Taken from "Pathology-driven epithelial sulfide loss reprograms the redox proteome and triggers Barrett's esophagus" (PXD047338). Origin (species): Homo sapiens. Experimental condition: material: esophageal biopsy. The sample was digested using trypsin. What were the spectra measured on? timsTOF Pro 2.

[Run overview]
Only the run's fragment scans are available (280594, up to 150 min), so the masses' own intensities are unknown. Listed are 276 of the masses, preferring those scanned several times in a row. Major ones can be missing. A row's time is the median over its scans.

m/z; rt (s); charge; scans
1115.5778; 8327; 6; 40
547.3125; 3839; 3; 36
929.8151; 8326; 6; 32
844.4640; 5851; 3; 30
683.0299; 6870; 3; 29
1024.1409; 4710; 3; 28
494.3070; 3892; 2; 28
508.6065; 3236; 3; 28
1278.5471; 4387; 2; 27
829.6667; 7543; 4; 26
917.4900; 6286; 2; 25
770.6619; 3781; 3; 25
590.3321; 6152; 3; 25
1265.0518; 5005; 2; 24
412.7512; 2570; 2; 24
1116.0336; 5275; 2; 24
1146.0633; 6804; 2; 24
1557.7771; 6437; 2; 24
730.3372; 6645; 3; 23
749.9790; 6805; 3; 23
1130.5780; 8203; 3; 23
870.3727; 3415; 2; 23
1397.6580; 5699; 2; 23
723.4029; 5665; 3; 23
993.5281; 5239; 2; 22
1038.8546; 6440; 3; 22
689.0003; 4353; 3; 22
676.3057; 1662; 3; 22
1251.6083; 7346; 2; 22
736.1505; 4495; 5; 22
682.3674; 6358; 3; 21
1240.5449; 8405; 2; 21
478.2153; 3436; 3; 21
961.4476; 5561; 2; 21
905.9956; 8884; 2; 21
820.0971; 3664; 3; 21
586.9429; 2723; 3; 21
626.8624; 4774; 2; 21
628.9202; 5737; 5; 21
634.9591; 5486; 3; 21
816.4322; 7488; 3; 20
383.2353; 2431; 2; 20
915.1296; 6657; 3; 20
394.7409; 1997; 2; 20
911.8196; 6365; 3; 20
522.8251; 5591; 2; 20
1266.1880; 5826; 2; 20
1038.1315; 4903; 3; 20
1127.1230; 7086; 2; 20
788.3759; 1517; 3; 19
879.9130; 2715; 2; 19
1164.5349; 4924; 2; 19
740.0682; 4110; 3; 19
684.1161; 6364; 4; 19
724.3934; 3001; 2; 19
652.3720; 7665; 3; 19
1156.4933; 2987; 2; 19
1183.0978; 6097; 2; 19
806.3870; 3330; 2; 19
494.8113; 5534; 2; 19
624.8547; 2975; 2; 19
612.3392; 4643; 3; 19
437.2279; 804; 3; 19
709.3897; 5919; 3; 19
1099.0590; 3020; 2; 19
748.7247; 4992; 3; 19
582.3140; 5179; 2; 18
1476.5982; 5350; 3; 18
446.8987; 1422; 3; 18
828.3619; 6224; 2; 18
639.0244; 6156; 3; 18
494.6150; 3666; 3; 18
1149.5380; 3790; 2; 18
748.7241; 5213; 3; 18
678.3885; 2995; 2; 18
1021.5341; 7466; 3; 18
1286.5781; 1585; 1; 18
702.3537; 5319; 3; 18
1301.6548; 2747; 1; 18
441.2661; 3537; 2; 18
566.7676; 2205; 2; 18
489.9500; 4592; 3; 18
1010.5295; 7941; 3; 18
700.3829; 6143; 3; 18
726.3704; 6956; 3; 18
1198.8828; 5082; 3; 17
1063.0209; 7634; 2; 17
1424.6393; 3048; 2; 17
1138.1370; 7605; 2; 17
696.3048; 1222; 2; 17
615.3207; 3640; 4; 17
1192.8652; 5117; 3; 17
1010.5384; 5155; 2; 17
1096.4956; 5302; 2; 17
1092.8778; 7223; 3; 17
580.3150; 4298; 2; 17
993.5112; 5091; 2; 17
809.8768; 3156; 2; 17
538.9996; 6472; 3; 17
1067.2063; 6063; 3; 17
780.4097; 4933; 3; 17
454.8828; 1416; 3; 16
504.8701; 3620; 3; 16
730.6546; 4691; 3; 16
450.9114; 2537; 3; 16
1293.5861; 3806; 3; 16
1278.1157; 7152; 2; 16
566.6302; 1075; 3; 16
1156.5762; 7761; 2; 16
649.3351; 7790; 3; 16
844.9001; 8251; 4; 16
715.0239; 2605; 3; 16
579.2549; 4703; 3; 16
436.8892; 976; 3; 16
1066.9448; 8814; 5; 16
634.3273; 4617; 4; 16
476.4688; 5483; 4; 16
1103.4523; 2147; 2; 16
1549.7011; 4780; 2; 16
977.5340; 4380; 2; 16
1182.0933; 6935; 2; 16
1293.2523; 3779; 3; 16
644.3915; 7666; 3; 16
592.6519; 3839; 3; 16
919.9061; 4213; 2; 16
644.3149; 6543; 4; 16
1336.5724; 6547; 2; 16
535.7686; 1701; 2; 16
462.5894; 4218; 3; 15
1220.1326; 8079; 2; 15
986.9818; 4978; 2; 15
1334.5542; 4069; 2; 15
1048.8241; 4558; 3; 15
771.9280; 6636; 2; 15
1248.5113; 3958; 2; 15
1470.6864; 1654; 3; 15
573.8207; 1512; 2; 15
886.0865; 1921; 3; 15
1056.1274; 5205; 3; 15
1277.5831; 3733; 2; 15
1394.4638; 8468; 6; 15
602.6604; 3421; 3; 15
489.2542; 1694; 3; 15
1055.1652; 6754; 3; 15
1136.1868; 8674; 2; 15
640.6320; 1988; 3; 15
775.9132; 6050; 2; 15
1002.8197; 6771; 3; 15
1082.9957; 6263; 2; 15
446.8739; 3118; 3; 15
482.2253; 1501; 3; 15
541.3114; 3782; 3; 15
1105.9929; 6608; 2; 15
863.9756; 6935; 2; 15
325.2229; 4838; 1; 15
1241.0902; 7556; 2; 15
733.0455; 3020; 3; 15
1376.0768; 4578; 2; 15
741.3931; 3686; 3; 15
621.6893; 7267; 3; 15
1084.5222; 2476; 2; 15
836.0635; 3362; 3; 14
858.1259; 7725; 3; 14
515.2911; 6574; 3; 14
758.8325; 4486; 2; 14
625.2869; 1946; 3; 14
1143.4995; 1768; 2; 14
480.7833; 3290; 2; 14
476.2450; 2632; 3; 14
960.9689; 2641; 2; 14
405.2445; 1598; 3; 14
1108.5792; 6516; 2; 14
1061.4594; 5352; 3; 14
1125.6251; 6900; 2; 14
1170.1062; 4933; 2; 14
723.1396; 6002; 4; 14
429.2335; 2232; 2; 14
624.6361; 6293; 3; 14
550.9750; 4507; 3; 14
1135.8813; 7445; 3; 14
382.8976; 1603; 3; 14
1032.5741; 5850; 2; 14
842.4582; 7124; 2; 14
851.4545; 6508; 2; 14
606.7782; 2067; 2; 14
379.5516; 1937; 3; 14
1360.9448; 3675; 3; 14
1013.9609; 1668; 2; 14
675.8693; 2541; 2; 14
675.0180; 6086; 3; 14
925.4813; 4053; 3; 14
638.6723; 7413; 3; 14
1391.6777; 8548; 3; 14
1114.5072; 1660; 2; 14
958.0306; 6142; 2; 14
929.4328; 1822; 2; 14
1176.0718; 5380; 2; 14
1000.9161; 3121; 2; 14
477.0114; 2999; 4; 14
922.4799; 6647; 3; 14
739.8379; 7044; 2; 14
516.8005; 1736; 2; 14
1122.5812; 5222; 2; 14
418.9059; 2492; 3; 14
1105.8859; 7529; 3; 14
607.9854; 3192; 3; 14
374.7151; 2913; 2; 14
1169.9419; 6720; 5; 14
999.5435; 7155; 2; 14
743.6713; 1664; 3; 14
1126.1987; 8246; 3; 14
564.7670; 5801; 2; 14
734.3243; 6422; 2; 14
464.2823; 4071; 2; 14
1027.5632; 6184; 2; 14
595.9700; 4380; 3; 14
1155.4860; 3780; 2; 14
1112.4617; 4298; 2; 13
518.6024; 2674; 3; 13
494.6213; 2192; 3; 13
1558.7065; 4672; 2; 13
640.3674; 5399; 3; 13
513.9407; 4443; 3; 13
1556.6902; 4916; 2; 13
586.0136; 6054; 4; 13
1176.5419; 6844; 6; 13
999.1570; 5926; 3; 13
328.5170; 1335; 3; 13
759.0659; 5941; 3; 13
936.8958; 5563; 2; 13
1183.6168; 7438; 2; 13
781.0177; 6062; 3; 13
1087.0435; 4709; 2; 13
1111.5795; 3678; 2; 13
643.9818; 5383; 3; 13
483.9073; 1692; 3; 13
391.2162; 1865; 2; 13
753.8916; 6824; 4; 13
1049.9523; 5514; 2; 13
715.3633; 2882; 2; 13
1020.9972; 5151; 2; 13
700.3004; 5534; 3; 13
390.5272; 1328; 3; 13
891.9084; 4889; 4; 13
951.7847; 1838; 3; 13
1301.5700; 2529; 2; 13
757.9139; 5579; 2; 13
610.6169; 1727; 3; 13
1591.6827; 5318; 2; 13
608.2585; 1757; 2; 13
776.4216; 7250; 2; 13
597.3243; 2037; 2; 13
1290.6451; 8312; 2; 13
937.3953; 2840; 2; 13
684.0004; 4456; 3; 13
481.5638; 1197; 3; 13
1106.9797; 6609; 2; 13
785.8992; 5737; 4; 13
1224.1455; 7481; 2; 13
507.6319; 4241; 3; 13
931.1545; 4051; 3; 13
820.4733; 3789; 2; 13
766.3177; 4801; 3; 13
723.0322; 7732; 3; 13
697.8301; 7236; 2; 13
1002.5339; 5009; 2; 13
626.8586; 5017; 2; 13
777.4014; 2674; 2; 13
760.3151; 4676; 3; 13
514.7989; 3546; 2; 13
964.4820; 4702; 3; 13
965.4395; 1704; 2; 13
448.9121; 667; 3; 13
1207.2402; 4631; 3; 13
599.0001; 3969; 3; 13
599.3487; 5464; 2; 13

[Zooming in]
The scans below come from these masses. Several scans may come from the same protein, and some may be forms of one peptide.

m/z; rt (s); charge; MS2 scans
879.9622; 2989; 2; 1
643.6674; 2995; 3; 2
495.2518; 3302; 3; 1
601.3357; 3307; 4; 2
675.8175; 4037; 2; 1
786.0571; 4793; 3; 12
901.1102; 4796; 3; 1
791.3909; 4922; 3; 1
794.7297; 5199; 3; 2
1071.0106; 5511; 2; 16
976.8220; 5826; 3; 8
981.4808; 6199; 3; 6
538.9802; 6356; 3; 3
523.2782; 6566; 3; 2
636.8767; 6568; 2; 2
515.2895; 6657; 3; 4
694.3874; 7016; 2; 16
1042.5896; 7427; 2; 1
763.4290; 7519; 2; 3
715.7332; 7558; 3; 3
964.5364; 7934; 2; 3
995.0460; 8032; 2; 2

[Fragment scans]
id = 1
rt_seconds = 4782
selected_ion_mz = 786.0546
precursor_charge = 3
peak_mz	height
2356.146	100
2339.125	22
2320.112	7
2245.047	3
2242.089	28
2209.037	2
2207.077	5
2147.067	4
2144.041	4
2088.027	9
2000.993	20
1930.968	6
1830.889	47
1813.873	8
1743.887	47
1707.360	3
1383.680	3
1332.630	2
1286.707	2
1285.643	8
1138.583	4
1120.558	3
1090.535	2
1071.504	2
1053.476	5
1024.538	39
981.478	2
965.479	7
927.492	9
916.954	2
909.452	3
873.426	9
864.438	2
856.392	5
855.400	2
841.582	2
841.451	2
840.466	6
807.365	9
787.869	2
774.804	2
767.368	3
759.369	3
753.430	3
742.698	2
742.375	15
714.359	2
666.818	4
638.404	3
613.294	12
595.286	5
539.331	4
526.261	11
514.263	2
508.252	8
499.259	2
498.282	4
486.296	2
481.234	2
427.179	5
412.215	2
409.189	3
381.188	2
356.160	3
Plausible peptides: {"GGPGSAVSPYPTFNPSSDVAALHK": "99%"}
Annotated peaks:
- b5, 356.160
- b6-H2O, 409.189
- y8-NH3²⁺, 412.215
- b7-H2O, 508.252
- b7, 526.261
- y5, 539.331
- b8-H2O, 595.286
- b8, 613.294
- y6, 638.404
- y14²⁺, 742.375
- y7, 753.430
- y8, 840.466
- b10-H2O, 855.400
- b10, 873.426
- y9, 927.492
- y18²⁺, 965.479
- y10, 1024.538
- b12, 1071.504
- y11-H2O, 1120.558
- y11, 1138.583
- y12, 1285.643
- b14, 1332.630
- y16, 1743.887
- y17-NH3, 1813.873
- y17, 1830.889
- y19, 2000.993
- y20, 2088.027
- y22, 2242.089
- p, 2356.146

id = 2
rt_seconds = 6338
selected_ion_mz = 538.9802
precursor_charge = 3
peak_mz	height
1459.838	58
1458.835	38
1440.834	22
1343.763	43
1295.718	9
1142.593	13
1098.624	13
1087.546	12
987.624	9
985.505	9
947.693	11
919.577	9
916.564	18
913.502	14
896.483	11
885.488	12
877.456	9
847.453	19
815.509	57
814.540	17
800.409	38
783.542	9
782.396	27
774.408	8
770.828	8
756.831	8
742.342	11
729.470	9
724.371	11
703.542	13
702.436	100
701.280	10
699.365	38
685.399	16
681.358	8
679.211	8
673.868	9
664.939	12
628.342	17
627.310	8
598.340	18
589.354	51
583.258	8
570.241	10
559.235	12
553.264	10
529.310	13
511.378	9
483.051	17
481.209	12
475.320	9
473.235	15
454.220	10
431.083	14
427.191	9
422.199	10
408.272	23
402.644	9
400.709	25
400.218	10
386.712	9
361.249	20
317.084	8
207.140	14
Plausible peptides: {"VKGVDEATIIDILTK": "90%"}
Annotated peaks:
- y3, 361.249
- internal-KGVD, 400.218
- b8²⁺, 400.709
- y7²⁺, 408.272
- y5, 589.354
- b6, 628.342
- b7-H2O, 681.358
- b7, 699.365
- y6, 702.436
- b8-H2O, 782.396
- b8, 800.409
- y7, 815.509
- b9-NH3, 896.483
- b9, 913.502
- y8, 916.564
- y9, 987.624
- y10-H2O, 1098.624

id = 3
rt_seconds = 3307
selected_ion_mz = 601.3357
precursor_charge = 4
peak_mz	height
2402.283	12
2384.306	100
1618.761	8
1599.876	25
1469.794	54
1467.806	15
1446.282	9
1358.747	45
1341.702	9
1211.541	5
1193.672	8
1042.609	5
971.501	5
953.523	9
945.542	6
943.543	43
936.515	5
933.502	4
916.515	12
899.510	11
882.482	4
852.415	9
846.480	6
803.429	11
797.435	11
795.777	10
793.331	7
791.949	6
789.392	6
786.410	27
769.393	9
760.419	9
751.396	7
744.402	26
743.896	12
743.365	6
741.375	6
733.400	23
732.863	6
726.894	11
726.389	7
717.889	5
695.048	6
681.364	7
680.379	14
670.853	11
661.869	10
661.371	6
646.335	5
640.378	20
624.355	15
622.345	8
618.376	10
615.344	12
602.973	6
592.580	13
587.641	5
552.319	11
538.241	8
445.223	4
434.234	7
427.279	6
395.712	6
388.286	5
Plausible peptides: {"QQIKAAYLQETGKPLDETLKK": "90%"}
Annotated peaks:
- y3, 388.286
- internal-KAAY, 434.234
- y11²⁺, 615.344
- y5, 618.376
- b6, 640.378
- y6, 733.400
- y13²⁺, 743.896
- b7-NH3, 786.410
- b7, 803.429
- y7, 846.480
- b8, 916.515
- y8, 943.543
- y12-NH3, 1341.702
- y12, 1358.747
- y13-NH3, 1469.794
- y14, 1599.876

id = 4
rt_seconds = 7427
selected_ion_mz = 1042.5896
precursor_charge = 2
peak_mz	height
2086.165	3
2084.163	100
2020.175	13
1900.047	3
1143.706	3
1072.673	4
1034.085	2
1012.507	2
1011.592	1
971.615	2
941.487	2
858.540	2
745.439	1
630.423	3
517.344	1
Plausible peptides: {"AIM[+15.9949]VKGVD[-18.0106]EATIIDILTKR": "20%", "AIM[+15.9949]VKGVDE[-18.0106]ATIIDILTKR": "15%"}
Annotated peaks under the best match:
- y4, 517.344
- y5, 630.423
- y7, 858.540
- b9, 941.487
- y8, 971.615
- b10, 1012.507
- p-NH3²⁺, 1034.085
- y9, 1072.673
- y10, 1143.706
- y17, 1900.047
- p, 2084.163

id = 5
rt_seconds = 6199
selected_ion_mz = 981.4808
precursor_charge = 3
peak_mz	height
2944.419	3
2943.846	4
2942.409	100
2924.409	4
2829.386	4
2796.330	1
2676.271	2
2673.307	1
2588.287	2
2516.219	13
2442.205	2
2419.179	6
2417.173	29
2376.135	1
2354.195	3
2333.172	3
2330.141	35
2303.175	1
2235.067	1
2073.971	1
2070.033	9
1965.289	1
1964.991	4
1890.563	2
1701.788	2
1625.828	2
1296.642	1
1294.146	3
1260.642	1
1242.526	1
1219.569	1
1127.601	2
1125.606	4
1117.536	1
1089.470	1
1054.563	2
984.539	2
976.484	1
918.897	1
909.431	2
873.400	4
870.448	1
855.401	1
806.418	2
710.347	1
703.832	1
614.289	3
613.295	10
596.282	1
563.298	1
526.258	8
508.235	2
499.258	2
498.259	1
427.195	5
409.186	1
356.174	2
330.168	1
Plausible peptides: unassigned

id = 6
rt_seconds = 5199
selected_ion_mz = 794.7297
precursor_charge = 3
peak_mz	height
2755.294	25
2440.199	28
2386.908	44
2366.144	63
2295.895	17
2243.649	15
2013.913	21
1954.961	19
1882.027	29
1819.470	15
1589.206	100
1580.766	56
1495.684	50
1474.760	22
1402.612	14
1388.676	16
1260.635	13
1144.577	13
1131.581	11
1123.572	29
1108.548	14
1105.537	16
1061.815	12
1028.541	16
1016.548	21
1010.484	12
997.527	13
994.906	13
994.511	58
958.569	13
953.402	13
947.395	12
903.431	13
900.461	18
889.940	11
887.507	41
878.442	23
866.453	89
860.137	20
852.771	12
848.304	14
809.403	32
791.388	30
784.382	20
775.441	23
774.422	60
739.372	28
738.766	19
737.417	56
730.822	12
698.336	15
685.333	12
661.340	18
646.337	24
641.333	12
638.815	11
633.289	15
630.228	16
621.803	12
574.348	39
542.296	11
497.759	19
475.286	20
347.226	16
Plausible peptides: {"LKQAWFIENEEQEYVQTVK": "99%"}
Annotated peaks:
- y3, 347.226
- y4, 475.286
- y8²⁺, 497.759
- y5, 574.348
- b10-NH3²⁺, 621.803
- y6, 737.417
- b6, 774.422
- y7, 866.453
- b7, 887.507
- y8, 994.511
- b8, 1016.548
- y9-H2O, 1105.537
- b11, 1388.676
- y12, 1495.684

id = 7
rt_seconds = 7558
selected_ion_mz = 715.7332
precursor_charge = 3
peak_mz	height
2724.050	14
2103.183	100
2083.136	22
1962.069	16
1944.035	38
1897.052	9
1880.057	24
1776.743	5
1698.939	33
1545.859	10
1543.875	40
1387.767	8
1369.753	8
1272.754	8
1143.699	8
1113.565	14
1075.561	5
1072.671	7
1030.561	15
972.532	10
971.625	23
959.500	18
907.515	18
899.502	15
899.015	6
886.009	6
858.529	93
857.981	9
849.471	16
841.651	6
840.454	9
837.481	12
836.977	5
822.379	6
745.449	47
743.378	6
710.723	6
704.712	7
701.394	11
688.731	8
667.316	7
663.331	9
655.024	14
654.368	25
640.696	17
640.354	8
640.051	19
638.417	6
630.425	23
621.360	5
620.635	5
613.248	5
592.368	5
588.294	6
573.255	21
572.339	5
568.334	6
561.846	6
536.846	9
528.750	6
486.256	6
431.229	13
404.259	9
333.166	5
Plausible peptides: {"AIM[+15.9949]VK[+43.0058]GVDEATIIDILTKR": "90%"}
Annotated peaks:
- y3, 404.259
- b4, 431.229
- b10-NH3²⁺, 528.750
- y5, 630.425
- y6, 745.449
- y15-NH3²⁺, 849.471
- y15²⁺, 857.981
- y7, 858.529
- y16-NH3²⁺, 899.015
- y16²⁺, 907.515
- y8, 971.625
- y17-NH3²⁺, 972.532
- y9, 1072.671
- y10, 1143.699
- y11, 1272.754
- y12-H2O, 1369.753
- y12, 1387.767
- y14, 1543.875
- y17-CH4SO, 1897.052
- y17-NH3, 1944.035

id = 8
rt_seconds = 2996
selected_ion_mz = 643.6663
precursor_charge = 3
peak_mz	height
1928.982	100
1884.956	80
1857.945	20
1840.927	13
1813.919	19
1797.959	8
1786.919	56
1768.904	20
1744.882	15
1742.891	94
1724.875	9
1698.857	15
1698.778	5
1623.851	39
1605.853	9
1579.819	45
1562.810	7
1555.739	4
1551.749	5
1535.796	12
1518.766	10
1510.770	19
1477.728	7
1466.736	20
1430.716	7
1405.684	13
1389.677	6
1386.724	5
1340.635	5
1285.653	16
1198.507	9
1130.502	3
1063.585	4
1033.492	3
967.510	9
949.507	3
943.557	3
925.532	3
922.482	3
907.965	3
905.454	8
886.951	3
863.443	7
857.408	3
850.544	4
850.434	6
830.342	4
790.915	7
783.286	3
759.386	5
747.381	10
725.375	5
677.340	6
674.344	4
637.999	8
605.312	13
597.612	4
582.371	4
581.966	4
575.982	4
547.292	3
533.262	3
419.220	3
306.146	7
Plausible peptides: no reliable match

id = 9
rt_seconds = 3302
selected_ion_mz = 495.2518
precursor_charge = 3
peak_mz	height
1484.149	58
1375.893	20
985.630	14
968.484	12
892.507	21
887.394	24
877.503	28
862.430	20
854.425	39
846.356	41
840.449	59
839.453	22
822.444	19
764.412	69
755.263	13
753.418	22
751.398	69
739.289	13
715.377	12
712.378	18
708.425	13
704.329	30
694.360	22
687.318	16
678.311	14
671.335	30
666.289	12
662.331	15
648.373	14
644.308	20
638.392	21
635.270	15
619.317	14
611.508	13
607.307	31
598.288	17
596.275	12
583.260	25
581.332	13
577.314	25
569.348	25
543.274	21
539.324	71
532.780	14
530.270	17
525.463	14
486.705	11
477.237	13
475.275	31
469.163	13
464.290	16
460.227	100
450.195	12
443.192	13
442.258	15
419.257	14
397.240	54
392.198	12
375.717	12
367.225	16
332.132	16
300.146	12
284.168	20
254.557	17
Compared with scan 1, the neutral mass is about 872.41 Da lighter. Recurring here: that scan's y5, y6, y7 and y8.
Plausible peptides: {"PTFNPSSDVAALHK": "80%"}
Annotated peaks:
- y2, 284.168
- b4-NH3, 443.192
- y5, 539.324
- y6, 638.392
- y7, 753.418
- y8-H2O, 822.444
- y8, 840.449
- b8, 846.356

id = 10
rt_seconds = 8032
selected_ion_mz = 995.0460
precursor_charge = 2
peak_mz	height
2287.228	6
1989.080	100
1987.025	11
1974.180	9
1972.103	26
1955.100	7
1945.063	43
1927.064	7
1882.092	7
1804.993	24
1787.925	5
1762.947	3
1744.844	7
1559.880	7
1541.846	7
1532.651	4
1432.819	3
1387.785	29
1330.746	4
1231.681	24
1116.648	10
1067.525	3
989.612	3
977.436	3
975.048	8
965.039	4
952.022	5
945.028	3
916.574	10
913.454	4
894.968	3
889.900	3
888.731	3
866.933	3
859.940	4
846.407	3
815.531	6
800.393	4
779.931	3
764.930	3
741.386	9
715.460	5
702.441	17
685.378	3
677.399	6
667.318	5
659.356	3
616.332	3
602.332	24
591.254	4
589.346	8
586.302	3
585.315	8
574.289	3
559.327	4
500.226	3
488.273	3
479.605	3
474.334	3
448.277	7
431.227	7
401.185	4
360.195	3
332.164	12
Against scan 7, the neutral mass is about 156.10 Da lighter. Shared peaks include scan 7's b4. Moved by the same mass: that scan's y5 to 474.334 (y4 here), y6 to 589.346 (y5 here), y7 to 702.441 (y6 here), y8 to 815.531 (y7 here), y9 to 916.574 (y8 here).
Plausible peptides: {"AIM[+15.9949]VK[+43.0058]GVDEATIIDILTK": "90%"}
Annotated peaks:
- b3, 332.164
- internal-IM[+15.9949]V, 360.195
- b4, 431.227
- y4, 474.334
- b5-NH3, 585.315
- y5, 589.346
- b5, 602.332
- y11²⁺, 616.332
- b6, 659.356
- y13-H2O²⁺, 685.378
- y6, 702.441
- b7-NH3, 741.386
- y14²⁺, 779.931
- y7, 815.531
- y8, 916.574
- y10, 1116.648
- y11, 1231.681
- y12, 1330.746
- y13, 1387.785
- y14-NH3, 1541.846
- y16-NH3, 1787.925
- y16, 1804.993

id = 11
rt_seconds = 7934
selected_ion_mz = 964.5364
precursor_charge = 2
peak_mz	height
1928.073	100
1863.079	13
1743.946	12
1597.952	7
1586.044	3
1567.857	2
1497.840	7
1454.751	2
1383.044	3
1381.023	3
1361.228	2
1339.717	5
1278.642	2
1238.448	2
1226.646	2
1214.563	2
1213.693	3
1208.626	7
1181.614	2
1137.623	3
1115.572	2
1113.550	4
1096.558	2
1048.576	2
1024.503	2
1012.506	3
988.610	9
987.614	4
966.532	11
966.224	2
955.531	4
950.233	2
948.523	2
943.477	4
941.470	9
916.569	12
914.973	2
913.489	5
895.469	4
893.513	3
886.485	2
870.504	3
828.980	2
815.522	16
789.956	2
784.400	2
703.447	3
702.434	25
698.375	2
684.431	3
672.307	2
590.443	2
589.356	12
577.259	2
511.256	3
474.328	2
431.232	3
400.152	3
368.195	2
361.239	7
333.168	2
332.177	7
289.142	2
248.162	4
Plausible peptides: {"AIM[+15.9949]VKGVD[-18.0106]EATIIDILTK": "50%", "AIM[+15.9949]VKGVDE[-18.0106]ATIIDILTK": "40%"}
Annotated peaks under the best match:
- y2, 248.162
- y3, 361.239
- b4, 431.232
- y4, 474.328
- y5, 589.356
- y6-H2O, 684.431
- y6, 702.434
- y15-H2O²⁺, 789.956
- y7, 815.522
- y8, 916.569
- b9, 941.470
- p-H2O²⁺, 955.531
- y9, 987.614
- b10, 1012.506
- b11, 1113.550
- b12-H2O, 1208.626
- b12, 1226.646
- b13, 1339.717
- b14, 1454.751
- y14, 1497.840
- b15, 1567.857
- y16, 1743.946
- p, 1928.073

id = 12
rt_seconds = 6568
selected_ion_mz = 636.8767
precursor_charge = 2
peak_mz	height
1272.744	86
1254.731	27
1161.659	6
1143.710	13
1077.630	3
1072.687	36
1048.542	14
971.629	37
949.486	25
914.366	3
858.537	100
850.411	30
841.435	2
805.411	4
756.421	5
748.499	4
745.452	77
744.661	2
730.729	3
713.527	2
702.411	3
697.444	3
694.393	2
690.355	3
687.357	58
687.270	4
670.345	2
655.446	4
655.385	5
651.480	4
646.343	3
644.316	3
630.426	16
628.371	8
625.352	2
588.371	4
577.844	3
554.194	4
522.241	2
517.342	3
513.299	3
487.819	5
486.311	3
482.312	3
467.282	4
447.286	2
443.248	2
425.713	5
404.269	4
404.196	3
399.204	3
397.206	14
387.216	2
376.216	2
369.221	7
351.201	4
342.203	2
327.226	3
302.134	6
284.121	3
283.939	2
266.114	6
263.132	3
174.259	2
Compared with scan 7, the neutral mass is about 872.44 Da lighter. The peaks in common include that scan's y3, y5, y6, y7, y8, y9 and y10.
Plausible peptides: {"EATIIDILTKR": "99%"}
Annotated peaks:
- b3-H2O, 284.121
- b3, 302.134
- internal-IID, 342.203
- b4-H2O, 397.206
- y3, 404.269
- internal-TIID, 443.248
- y8²⁺, 486.311
- y4, 517.342
- p-NH3²⁺, 628.371
- y5, 630.426
- y6, 745.452
- b7, 756.421
- y7, 858.537
- y8, 971.629
- y9, 1072.687
- y10, 1143.710
- p, 1272.744

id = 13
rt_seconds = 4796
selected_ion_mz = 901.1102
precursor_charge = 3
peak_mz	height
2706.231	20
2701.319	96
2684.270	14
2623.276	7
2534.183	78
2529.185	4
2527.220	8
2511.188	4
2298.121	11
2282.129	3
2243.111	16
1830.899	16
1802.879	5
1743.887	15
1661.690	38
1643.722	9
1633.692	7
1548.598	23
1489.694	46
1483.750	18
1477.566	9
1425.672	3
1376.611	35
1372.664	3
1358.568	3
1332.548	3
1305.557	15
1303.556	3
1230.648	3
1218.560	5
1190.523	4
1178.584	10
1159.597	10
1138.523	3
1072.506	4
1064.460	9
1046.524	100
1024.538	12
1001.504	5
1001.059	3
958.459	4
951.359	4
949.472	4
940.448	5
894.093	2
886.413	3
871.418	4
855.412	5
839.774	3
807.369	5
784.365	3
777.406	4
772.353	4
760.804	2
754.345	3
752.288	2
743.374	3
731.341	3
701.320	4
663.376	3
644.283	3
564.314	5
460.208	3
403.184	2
Plausible peptides: unknown

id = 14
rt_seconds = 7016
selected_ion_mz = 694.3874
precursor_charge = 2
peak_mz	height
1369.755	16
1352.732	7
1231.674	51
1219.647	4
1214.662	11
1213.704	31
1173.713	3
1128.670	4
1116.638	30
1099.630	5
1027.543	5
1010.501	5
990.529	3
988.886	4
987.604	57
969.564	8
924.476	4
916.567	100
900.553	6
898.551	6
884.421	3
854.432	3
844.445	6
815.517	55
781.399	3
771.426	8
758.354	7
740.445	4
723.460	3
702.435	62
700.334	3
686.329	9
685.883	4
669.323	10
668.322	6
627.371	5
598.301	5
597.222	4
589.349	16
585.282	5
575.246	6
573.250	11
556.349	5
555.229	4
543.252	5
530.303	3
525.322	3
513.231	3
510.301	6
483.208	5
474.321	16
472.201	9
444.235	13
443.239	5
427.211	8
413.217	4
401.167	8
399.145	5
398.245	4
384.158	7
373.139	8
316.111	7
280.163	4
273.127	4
Compared with scan 2, this peptide measures about 227.16 Da lighter. Shared peaks include scan 2's y5, y6, y7, y8 and y9. Shifted by that mass: scan 2's b7 to 472.201 (b5 here), b8 to 573.250 (b6 here), b9 to 686.329 (b7 here).
Plausible peptides: {"GVDEATIIDILTK": "99%"}
Annotated peaks:
- internal-DEA, 316.111
- b4, 401.167
- b5, 472.201
- y4, 474.321
- b6-H2O, 555.229
- b6, 573.250
- y5, 589.349
- b7-H2O, 668.322
- p-NH3²⁺, 685.883
- b7, 686.329
- y6, 702.435
- b8-H2O, 781.399
- y7, 815.517
- y8-H2O, 898.551
- y8, 916.567
- y9, 987.604
- b10, 1027.543
- y10-NH3, 1099.630
- y10, 1116.638
- y11-NH3, 1214.662
- y11, 1231.674

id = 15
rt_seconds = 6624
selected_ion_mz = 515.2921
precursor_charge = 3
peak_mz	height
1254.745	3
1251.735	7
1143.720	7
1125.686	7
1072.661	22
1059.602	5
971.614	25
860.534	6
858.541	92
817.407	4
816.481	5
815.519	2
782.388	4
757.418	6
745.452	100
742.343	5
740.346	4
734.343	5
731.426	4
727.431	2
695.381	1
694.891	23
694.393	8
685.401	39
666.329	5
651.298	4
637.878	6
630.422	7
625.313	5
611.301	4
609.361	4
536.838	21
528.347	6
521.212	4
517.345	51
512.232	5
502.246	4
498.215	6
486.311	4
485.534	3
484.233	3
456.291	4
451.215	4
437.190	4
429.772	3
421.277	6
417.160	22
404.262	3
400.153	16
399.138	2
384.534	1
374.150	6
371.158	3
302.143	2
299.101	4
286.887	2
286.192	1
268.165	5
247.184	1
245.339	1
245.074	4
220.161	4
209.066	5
Against scan 14, the neutral mass is about 156.09 Da heavier. Moved by the same mass: that scan's y4 to 630.422 (y5 here), y5 to 745.452 (y6 here), y6 to 858.541 (y7 here), y7 to 971.614 (y8 here), y8 to 1072.661 (y9 here).
Plausible peptides: {"GVDEATIIDILTKR": "99%"}
Annotated peaks:
- internal-DE, 245.074
- y2-NH3, 286.192
- y3, 404.262
- internal-DEAT, 417.160
- y7²⁺, 429.772
- y8²⁺, 486.311
- y4, 517.345
- y9²⁺, 536.838
- y5, 630.422
- y12-H2O²⁺, 685.401
- y12²⁺, 694.393
- y6, 745.452
- y7, 858.541
- y8, 971.614
- y9, 1072.661
- y10-H2O, 1125.686
- y10, 1143.720
- y11-H2O, 1254.745

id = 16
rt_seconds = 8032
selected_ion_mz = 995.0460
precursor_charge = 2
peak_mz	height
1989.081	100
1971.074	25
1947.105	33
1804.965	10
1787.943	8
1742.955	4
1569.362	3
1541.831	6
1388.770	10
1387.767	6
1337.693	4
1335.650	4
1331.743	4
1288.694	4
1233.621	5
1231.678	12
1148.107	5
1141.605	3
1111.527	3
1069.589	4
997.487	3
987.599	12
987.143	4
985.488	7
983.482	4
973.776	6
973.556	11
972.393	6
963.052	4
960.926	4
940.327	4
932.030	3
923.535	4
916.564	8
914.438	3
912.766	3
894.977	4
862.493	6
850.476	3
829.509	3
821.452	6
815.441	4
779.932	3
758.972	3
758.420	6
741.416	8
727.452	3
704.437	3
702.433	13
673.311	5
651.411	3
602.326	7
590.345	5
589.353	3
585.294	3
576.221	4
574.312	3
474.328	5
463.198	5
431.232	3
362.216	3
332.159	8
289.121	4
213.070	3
The same precursor as scan 10 and at about the same time. Recurring here: scan 10's y4, y5, y6, y8, y11, y13, y14²⁺ and y16.
Plausible peptides: {"AIM[+15.9949]VK[+43.0058]GVDEATIIDILTK": "90%"}
Annotated peaks:
- b3, 332.159
- b4, 431.232
- y4, 474.328
- y5, 589.353
- b5, 602.326
- y6, 702.433
- b7, 758.420
- y14²⁺, 779.932
- y8, 916.564
- p-CH4SO²⁺, 963.052
- y9, 987.599
- y11, 1231.678
- y13, 1387.767
- y13 13C, 1388.770
- y14-NH3, 1541.831
- y16-NH3, 1787.943
- y16, 1804.965
- p, 1989.081

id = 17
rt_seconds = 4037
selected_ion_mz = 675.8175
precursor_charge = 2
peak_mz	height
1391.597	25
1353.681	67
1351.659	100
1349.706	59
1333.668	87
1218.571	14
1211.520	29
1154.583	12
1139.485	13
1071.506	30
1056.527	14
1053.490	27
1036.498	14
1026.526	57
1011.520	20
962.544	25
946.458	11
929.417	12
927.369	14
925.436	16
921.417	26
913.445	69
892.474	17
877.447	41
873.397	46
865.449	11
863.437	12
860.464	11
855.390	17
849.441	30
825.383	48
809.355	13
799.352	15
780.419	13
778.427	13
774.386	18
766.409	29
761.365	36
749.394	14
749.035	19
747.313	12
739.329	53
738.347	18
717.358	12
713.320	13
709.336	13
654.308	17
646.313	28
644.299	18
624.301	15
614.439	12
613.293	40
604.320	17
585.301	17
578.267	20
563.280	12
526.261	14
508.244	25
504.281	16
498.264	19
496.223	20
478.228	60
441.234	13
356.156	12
Relative to scan 1, this peptide measures about 1005.52 Da lighter. Recurring here: that scan's b5, b7, b8 and b12. Shifted by that mass: scan 1's y17 to 825.383 (y7 here).
Plausible peptides: {"GGPGSAVSPYPTFN": "90%"}
Annotated peaks:
- b5, 356.156
- y4, 478.228
- a7, 498.264
- b7-H2O, 508.244
- b7, 526.261
- a8, 585.301
- b8, 613.293
- y6, 738.347
- y7, 825.383
- b10-H2O, 855.390
- b10, 873.397
- b12-H2O, 1053.490
- b12, 1071.506
- b13, 1218.571

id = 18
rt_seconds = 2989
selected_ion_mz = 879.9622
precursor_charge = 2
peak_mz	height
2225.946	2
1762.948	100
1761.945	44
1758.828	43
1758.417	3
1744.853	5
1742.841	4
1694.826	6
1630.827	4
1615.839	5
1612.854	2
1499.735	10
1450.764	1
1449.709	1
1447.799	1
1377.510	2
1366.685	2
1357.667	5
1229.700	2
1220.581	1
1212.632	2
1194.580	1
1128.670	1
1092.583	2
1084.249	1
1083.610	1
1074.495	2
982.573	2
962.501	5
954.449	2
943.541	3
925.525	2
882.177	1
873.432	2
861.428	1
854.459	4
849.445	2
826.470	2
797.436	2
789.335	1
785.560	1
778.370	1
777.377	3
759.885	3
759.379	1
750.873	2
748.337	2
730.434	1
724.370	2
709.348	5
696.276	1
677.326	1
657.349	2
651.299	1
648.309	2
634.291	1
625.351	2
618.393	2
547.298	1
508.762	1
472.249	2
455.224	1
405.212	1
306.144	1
Plausible peptides: unknown

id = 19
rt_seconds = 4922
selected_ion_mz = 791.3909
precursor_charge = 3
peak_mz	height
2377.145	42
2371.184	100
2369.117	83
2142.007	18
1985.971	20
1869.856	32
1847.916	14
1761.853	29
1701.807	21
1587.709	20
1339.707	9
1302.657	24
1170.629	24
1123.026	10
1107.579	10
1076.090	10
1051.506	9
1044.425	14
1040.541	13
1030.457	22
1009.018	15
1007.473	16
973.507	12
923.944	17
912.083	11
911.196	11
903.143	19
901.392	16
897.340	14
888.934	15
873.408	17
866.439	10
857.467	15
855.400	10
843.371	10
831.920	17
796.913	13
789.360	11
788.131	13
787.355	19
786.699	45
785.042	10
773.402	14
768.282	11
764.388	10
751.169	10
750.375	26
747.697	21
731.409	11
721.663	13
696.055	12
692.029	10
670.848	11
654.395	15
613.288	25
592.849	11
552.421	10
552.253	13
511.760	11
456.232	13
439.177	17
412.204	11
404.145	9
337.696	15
Plausible peptides: none found

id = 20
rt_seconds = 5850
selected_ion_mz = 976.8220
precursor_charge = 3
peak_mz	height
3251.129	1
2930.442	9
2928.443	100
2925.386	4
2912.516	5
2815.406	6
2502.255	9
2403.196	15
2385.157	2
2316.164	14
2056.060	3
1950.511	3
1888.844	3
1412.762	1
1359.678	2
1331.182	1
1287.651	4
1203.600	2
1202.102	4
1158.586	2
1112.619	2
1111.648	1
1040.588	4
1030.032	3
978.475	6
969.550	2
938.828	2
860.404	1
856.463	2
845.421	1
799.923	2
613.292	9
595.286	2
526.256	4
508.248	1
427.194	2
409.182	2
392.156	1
Plausible peptides: {"GGPGSAVSPYPTFNPSSDVAALHK[+14.0157]AIM[+15.9949]VK": "30%"}
Annotated peaks:
- b6-H2O, 409.182
- b6, 427.194
- b7-H2O, 508.248
- b7, 526.256
- b8, 613.292
- y10, 1111.648
- y21²⁺, 1158.586
- y22²⁺, 1202.102
- y13, 1412.762
- b20, 1888.844
- y19, 2056.060
- y21, 2316.164
- y22-H2O, 2385.157
- y22, 2403.196
- y23, 2502.255
- p, 2928.443

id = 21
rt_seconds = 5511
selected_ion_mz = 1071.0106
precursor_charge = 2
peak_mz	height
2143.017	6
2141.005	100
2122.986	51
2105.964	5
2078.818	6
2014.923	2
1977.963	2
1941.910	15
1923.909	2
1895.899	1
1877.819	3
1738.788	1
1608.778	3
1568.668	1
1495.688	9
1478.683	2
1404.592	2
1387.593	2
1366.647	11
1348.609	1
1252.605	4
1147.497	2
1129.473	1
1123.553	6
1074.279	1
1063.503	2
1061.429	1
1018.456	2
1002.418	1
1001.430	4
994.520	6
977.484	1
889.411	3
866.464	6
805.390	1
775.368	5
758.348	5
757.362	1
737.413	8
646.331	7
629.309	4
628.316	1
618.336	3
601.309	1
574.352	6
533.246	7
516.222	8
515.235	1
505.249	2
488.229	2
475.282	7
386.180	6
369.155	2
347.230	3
Compared with scan 6, the neutral mass is about 241.16 Da lighter. Recurring here: that scan's y3, y4, y5, y6, y7, y8 and y12. Moved by the same mass: scan 6's b7 to 646.331 (b5 here), b11 to 1147.497 (b9 here).
Plausible peptides: {"QAWFIENEEQEYVQTVK": "99%"}
Annotated peaks:
- y3, 347.230
- b3-NH3, 369.155
- b3, 386.180
- y4, 475.282
- a4, 505.249
- b4-H2O, 515.235
- b4-NH3, 516.222
- b4, 533.246
- y5, 574.352
- a5, 618.336
- b5-H2O, 628.316
- b5-NH3, 629.309
- b5, 646.331
- y6, 737.413
- b6-H2O, 757.362
- b6-NH3, 758.348
- b6, 775.368
- y7, 866.464
- b7, 889.411
- y8-NH3, 977.484
- y8, 994.520
- b8-NH3, 1001.430
- b8, 1018.456
- y9, 1123.553
- b9-H2O, 1129.473
- b9, 1147.497
- y10, 1252.605
- y11-H2O, 1348.609
- y11, 1366.647
- b11-NH3, 1387.593
- b11, 1404.592
- y12-NH3, 1478.683
- y12, 1495.688
- y13, 1608.778
- y14-NH3, 1738.788
- b15-H2O, 1877.819
- y15-H2O, 1923.909
- y15, 1941.910
- p, 2141.005

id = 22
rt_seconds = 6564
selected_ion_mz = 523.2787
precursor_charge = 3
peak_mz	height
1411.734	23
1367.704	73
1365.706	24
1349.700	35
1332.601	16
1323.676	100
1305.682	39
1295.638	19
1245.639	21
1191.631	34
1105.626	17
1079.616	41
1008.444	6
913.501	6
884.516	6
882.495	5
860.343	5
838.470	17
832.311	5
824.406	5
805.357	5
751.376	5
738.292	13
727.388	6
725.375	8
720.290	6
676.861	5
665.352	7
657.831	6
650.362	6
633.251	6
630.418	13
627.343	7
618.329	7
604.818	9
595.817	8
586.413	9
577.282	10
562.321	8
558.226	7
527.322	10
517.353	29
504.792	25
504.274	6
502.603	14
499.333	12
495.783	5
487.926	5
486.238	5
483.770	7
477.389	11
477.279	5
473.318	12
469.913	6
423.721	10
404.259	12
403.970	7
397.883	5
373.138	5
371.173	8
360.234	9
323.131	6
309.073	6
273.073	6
Plausible peptides: {"GVDEATIIDILTKR plus an aluminium ion in place of three protons (+23.958 Da), site not determined": "40%"}
Annotated peaks:
- y3, 404.259
- y4-H2O, 499.333
- y13³⁺, 504.274
- y5, 630.418
- y7, 882.495
- y12, 1411.734

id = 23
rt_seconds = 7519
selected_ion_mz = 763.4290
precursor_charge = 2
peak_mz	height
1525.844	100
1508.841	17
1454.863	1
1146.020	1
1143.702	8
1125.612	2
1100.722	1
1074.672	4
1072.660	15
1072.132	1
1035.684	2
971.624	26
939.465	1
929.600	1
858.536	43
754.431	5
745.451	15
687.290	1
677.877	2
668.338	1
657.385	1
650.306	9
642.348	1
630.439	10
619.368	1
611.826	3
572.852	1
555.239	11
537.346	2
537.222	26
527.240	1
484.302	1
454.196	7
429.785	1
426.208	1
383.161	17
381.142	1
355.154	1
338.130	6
Plausible peptides: {"GVD[-18.0106]EATIIDILTKR": "20%", "GVDE[-18.0106]ATIIDILTKR": "15%"}
Annotated peaks under the best match:
- b4, 383.161
- b5, 454.196
- b6-H2O, 537.222
- b6, 555.239
- y5, 630.439
- b7-H2O, 650.306
- b7, 668.338
- y6, 745.451
- p-H2O²⁺, 754.431
- y7, 858.536
- y8, 971.624
- y9, 1072.660
- y10, 1143.702

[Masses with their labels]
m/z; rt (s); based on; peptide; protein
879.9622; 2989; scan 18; unassigned; -
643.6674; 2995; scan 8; unassigned; -
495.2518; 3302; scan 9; PTFNPSSDVAALHK (uncertain); ANXA1, if the peptide is right
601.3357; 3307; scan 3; QQIKAAYLQETGKPLDETLKK; ANXA1
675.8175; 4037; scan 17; GGPGSAVSPYPTFN; ANXA1
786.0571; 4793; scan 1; GGPGSAVSPYPTFNPSSDVAALHK; ANXA1
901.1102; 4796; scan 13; unassigned; -
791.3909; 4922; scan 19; unassigned; -
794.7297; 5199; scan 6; LKQAWFIENEEQEYVQTVK; ANXA1
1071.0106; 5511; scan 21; QAWFIENEEQEYVQTVK; ANXA1
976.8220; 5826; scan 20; GGPGSAVSPYPTFNPSSDVAALHK[+14.0157]AIM[+15.9949]VK (only a guess); ANXA1, if the peptide is right
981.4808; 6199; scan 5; unassigned; -
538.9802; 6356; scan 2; VKGVDEATIIDILTK; ANXA1
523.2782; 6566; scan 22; GVDEATIIDILTKR, carrying an aluminium ion in place of three protons (+23.958 Da) at an undetermined site (only a guess); ANXA1, if the peptide is right
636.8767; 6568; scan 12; EATIIDILTKR; ANXA1
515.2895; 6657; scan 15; GVDEATIIDILTKR; ANXA1
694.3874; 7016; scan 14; GVDEATIIDILTK; ANXA1
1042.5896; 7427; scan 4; AIM[+15.9949]VKGVD[-18.0106]EATIIDILTKR (only a guess); ANXA1, if the peptide is right
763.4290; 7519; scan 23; GVD[-18.0106]EATIIDILTKR (only a guess); ANXA1, if the peptide is right
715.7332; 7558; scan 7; AIM[+15.9949]VK[+43.0058]GVDEATIIDILTKR; ANXA1
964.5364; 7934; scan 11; AIM[+15.9949]VKGVD[-18.0106]EATIIDILTK (site uncertain); ANXA1
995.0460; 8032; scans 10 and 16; AIM[+15.9949]VK[+43.0058]GVDEATIIDILTK; ANXA1

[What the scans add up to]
- Scans 1, 2, 3, 6, 7, 10, 11, 12, 14, 15, 16, 17 and 21: 11 peptides of Annexin A1 (ANXA1, P04083). These scans cover residues 8-26, 30-72 and 78-98 of its 346 residues. Scans 4, 9, 20, 22 and 23 may belong here too.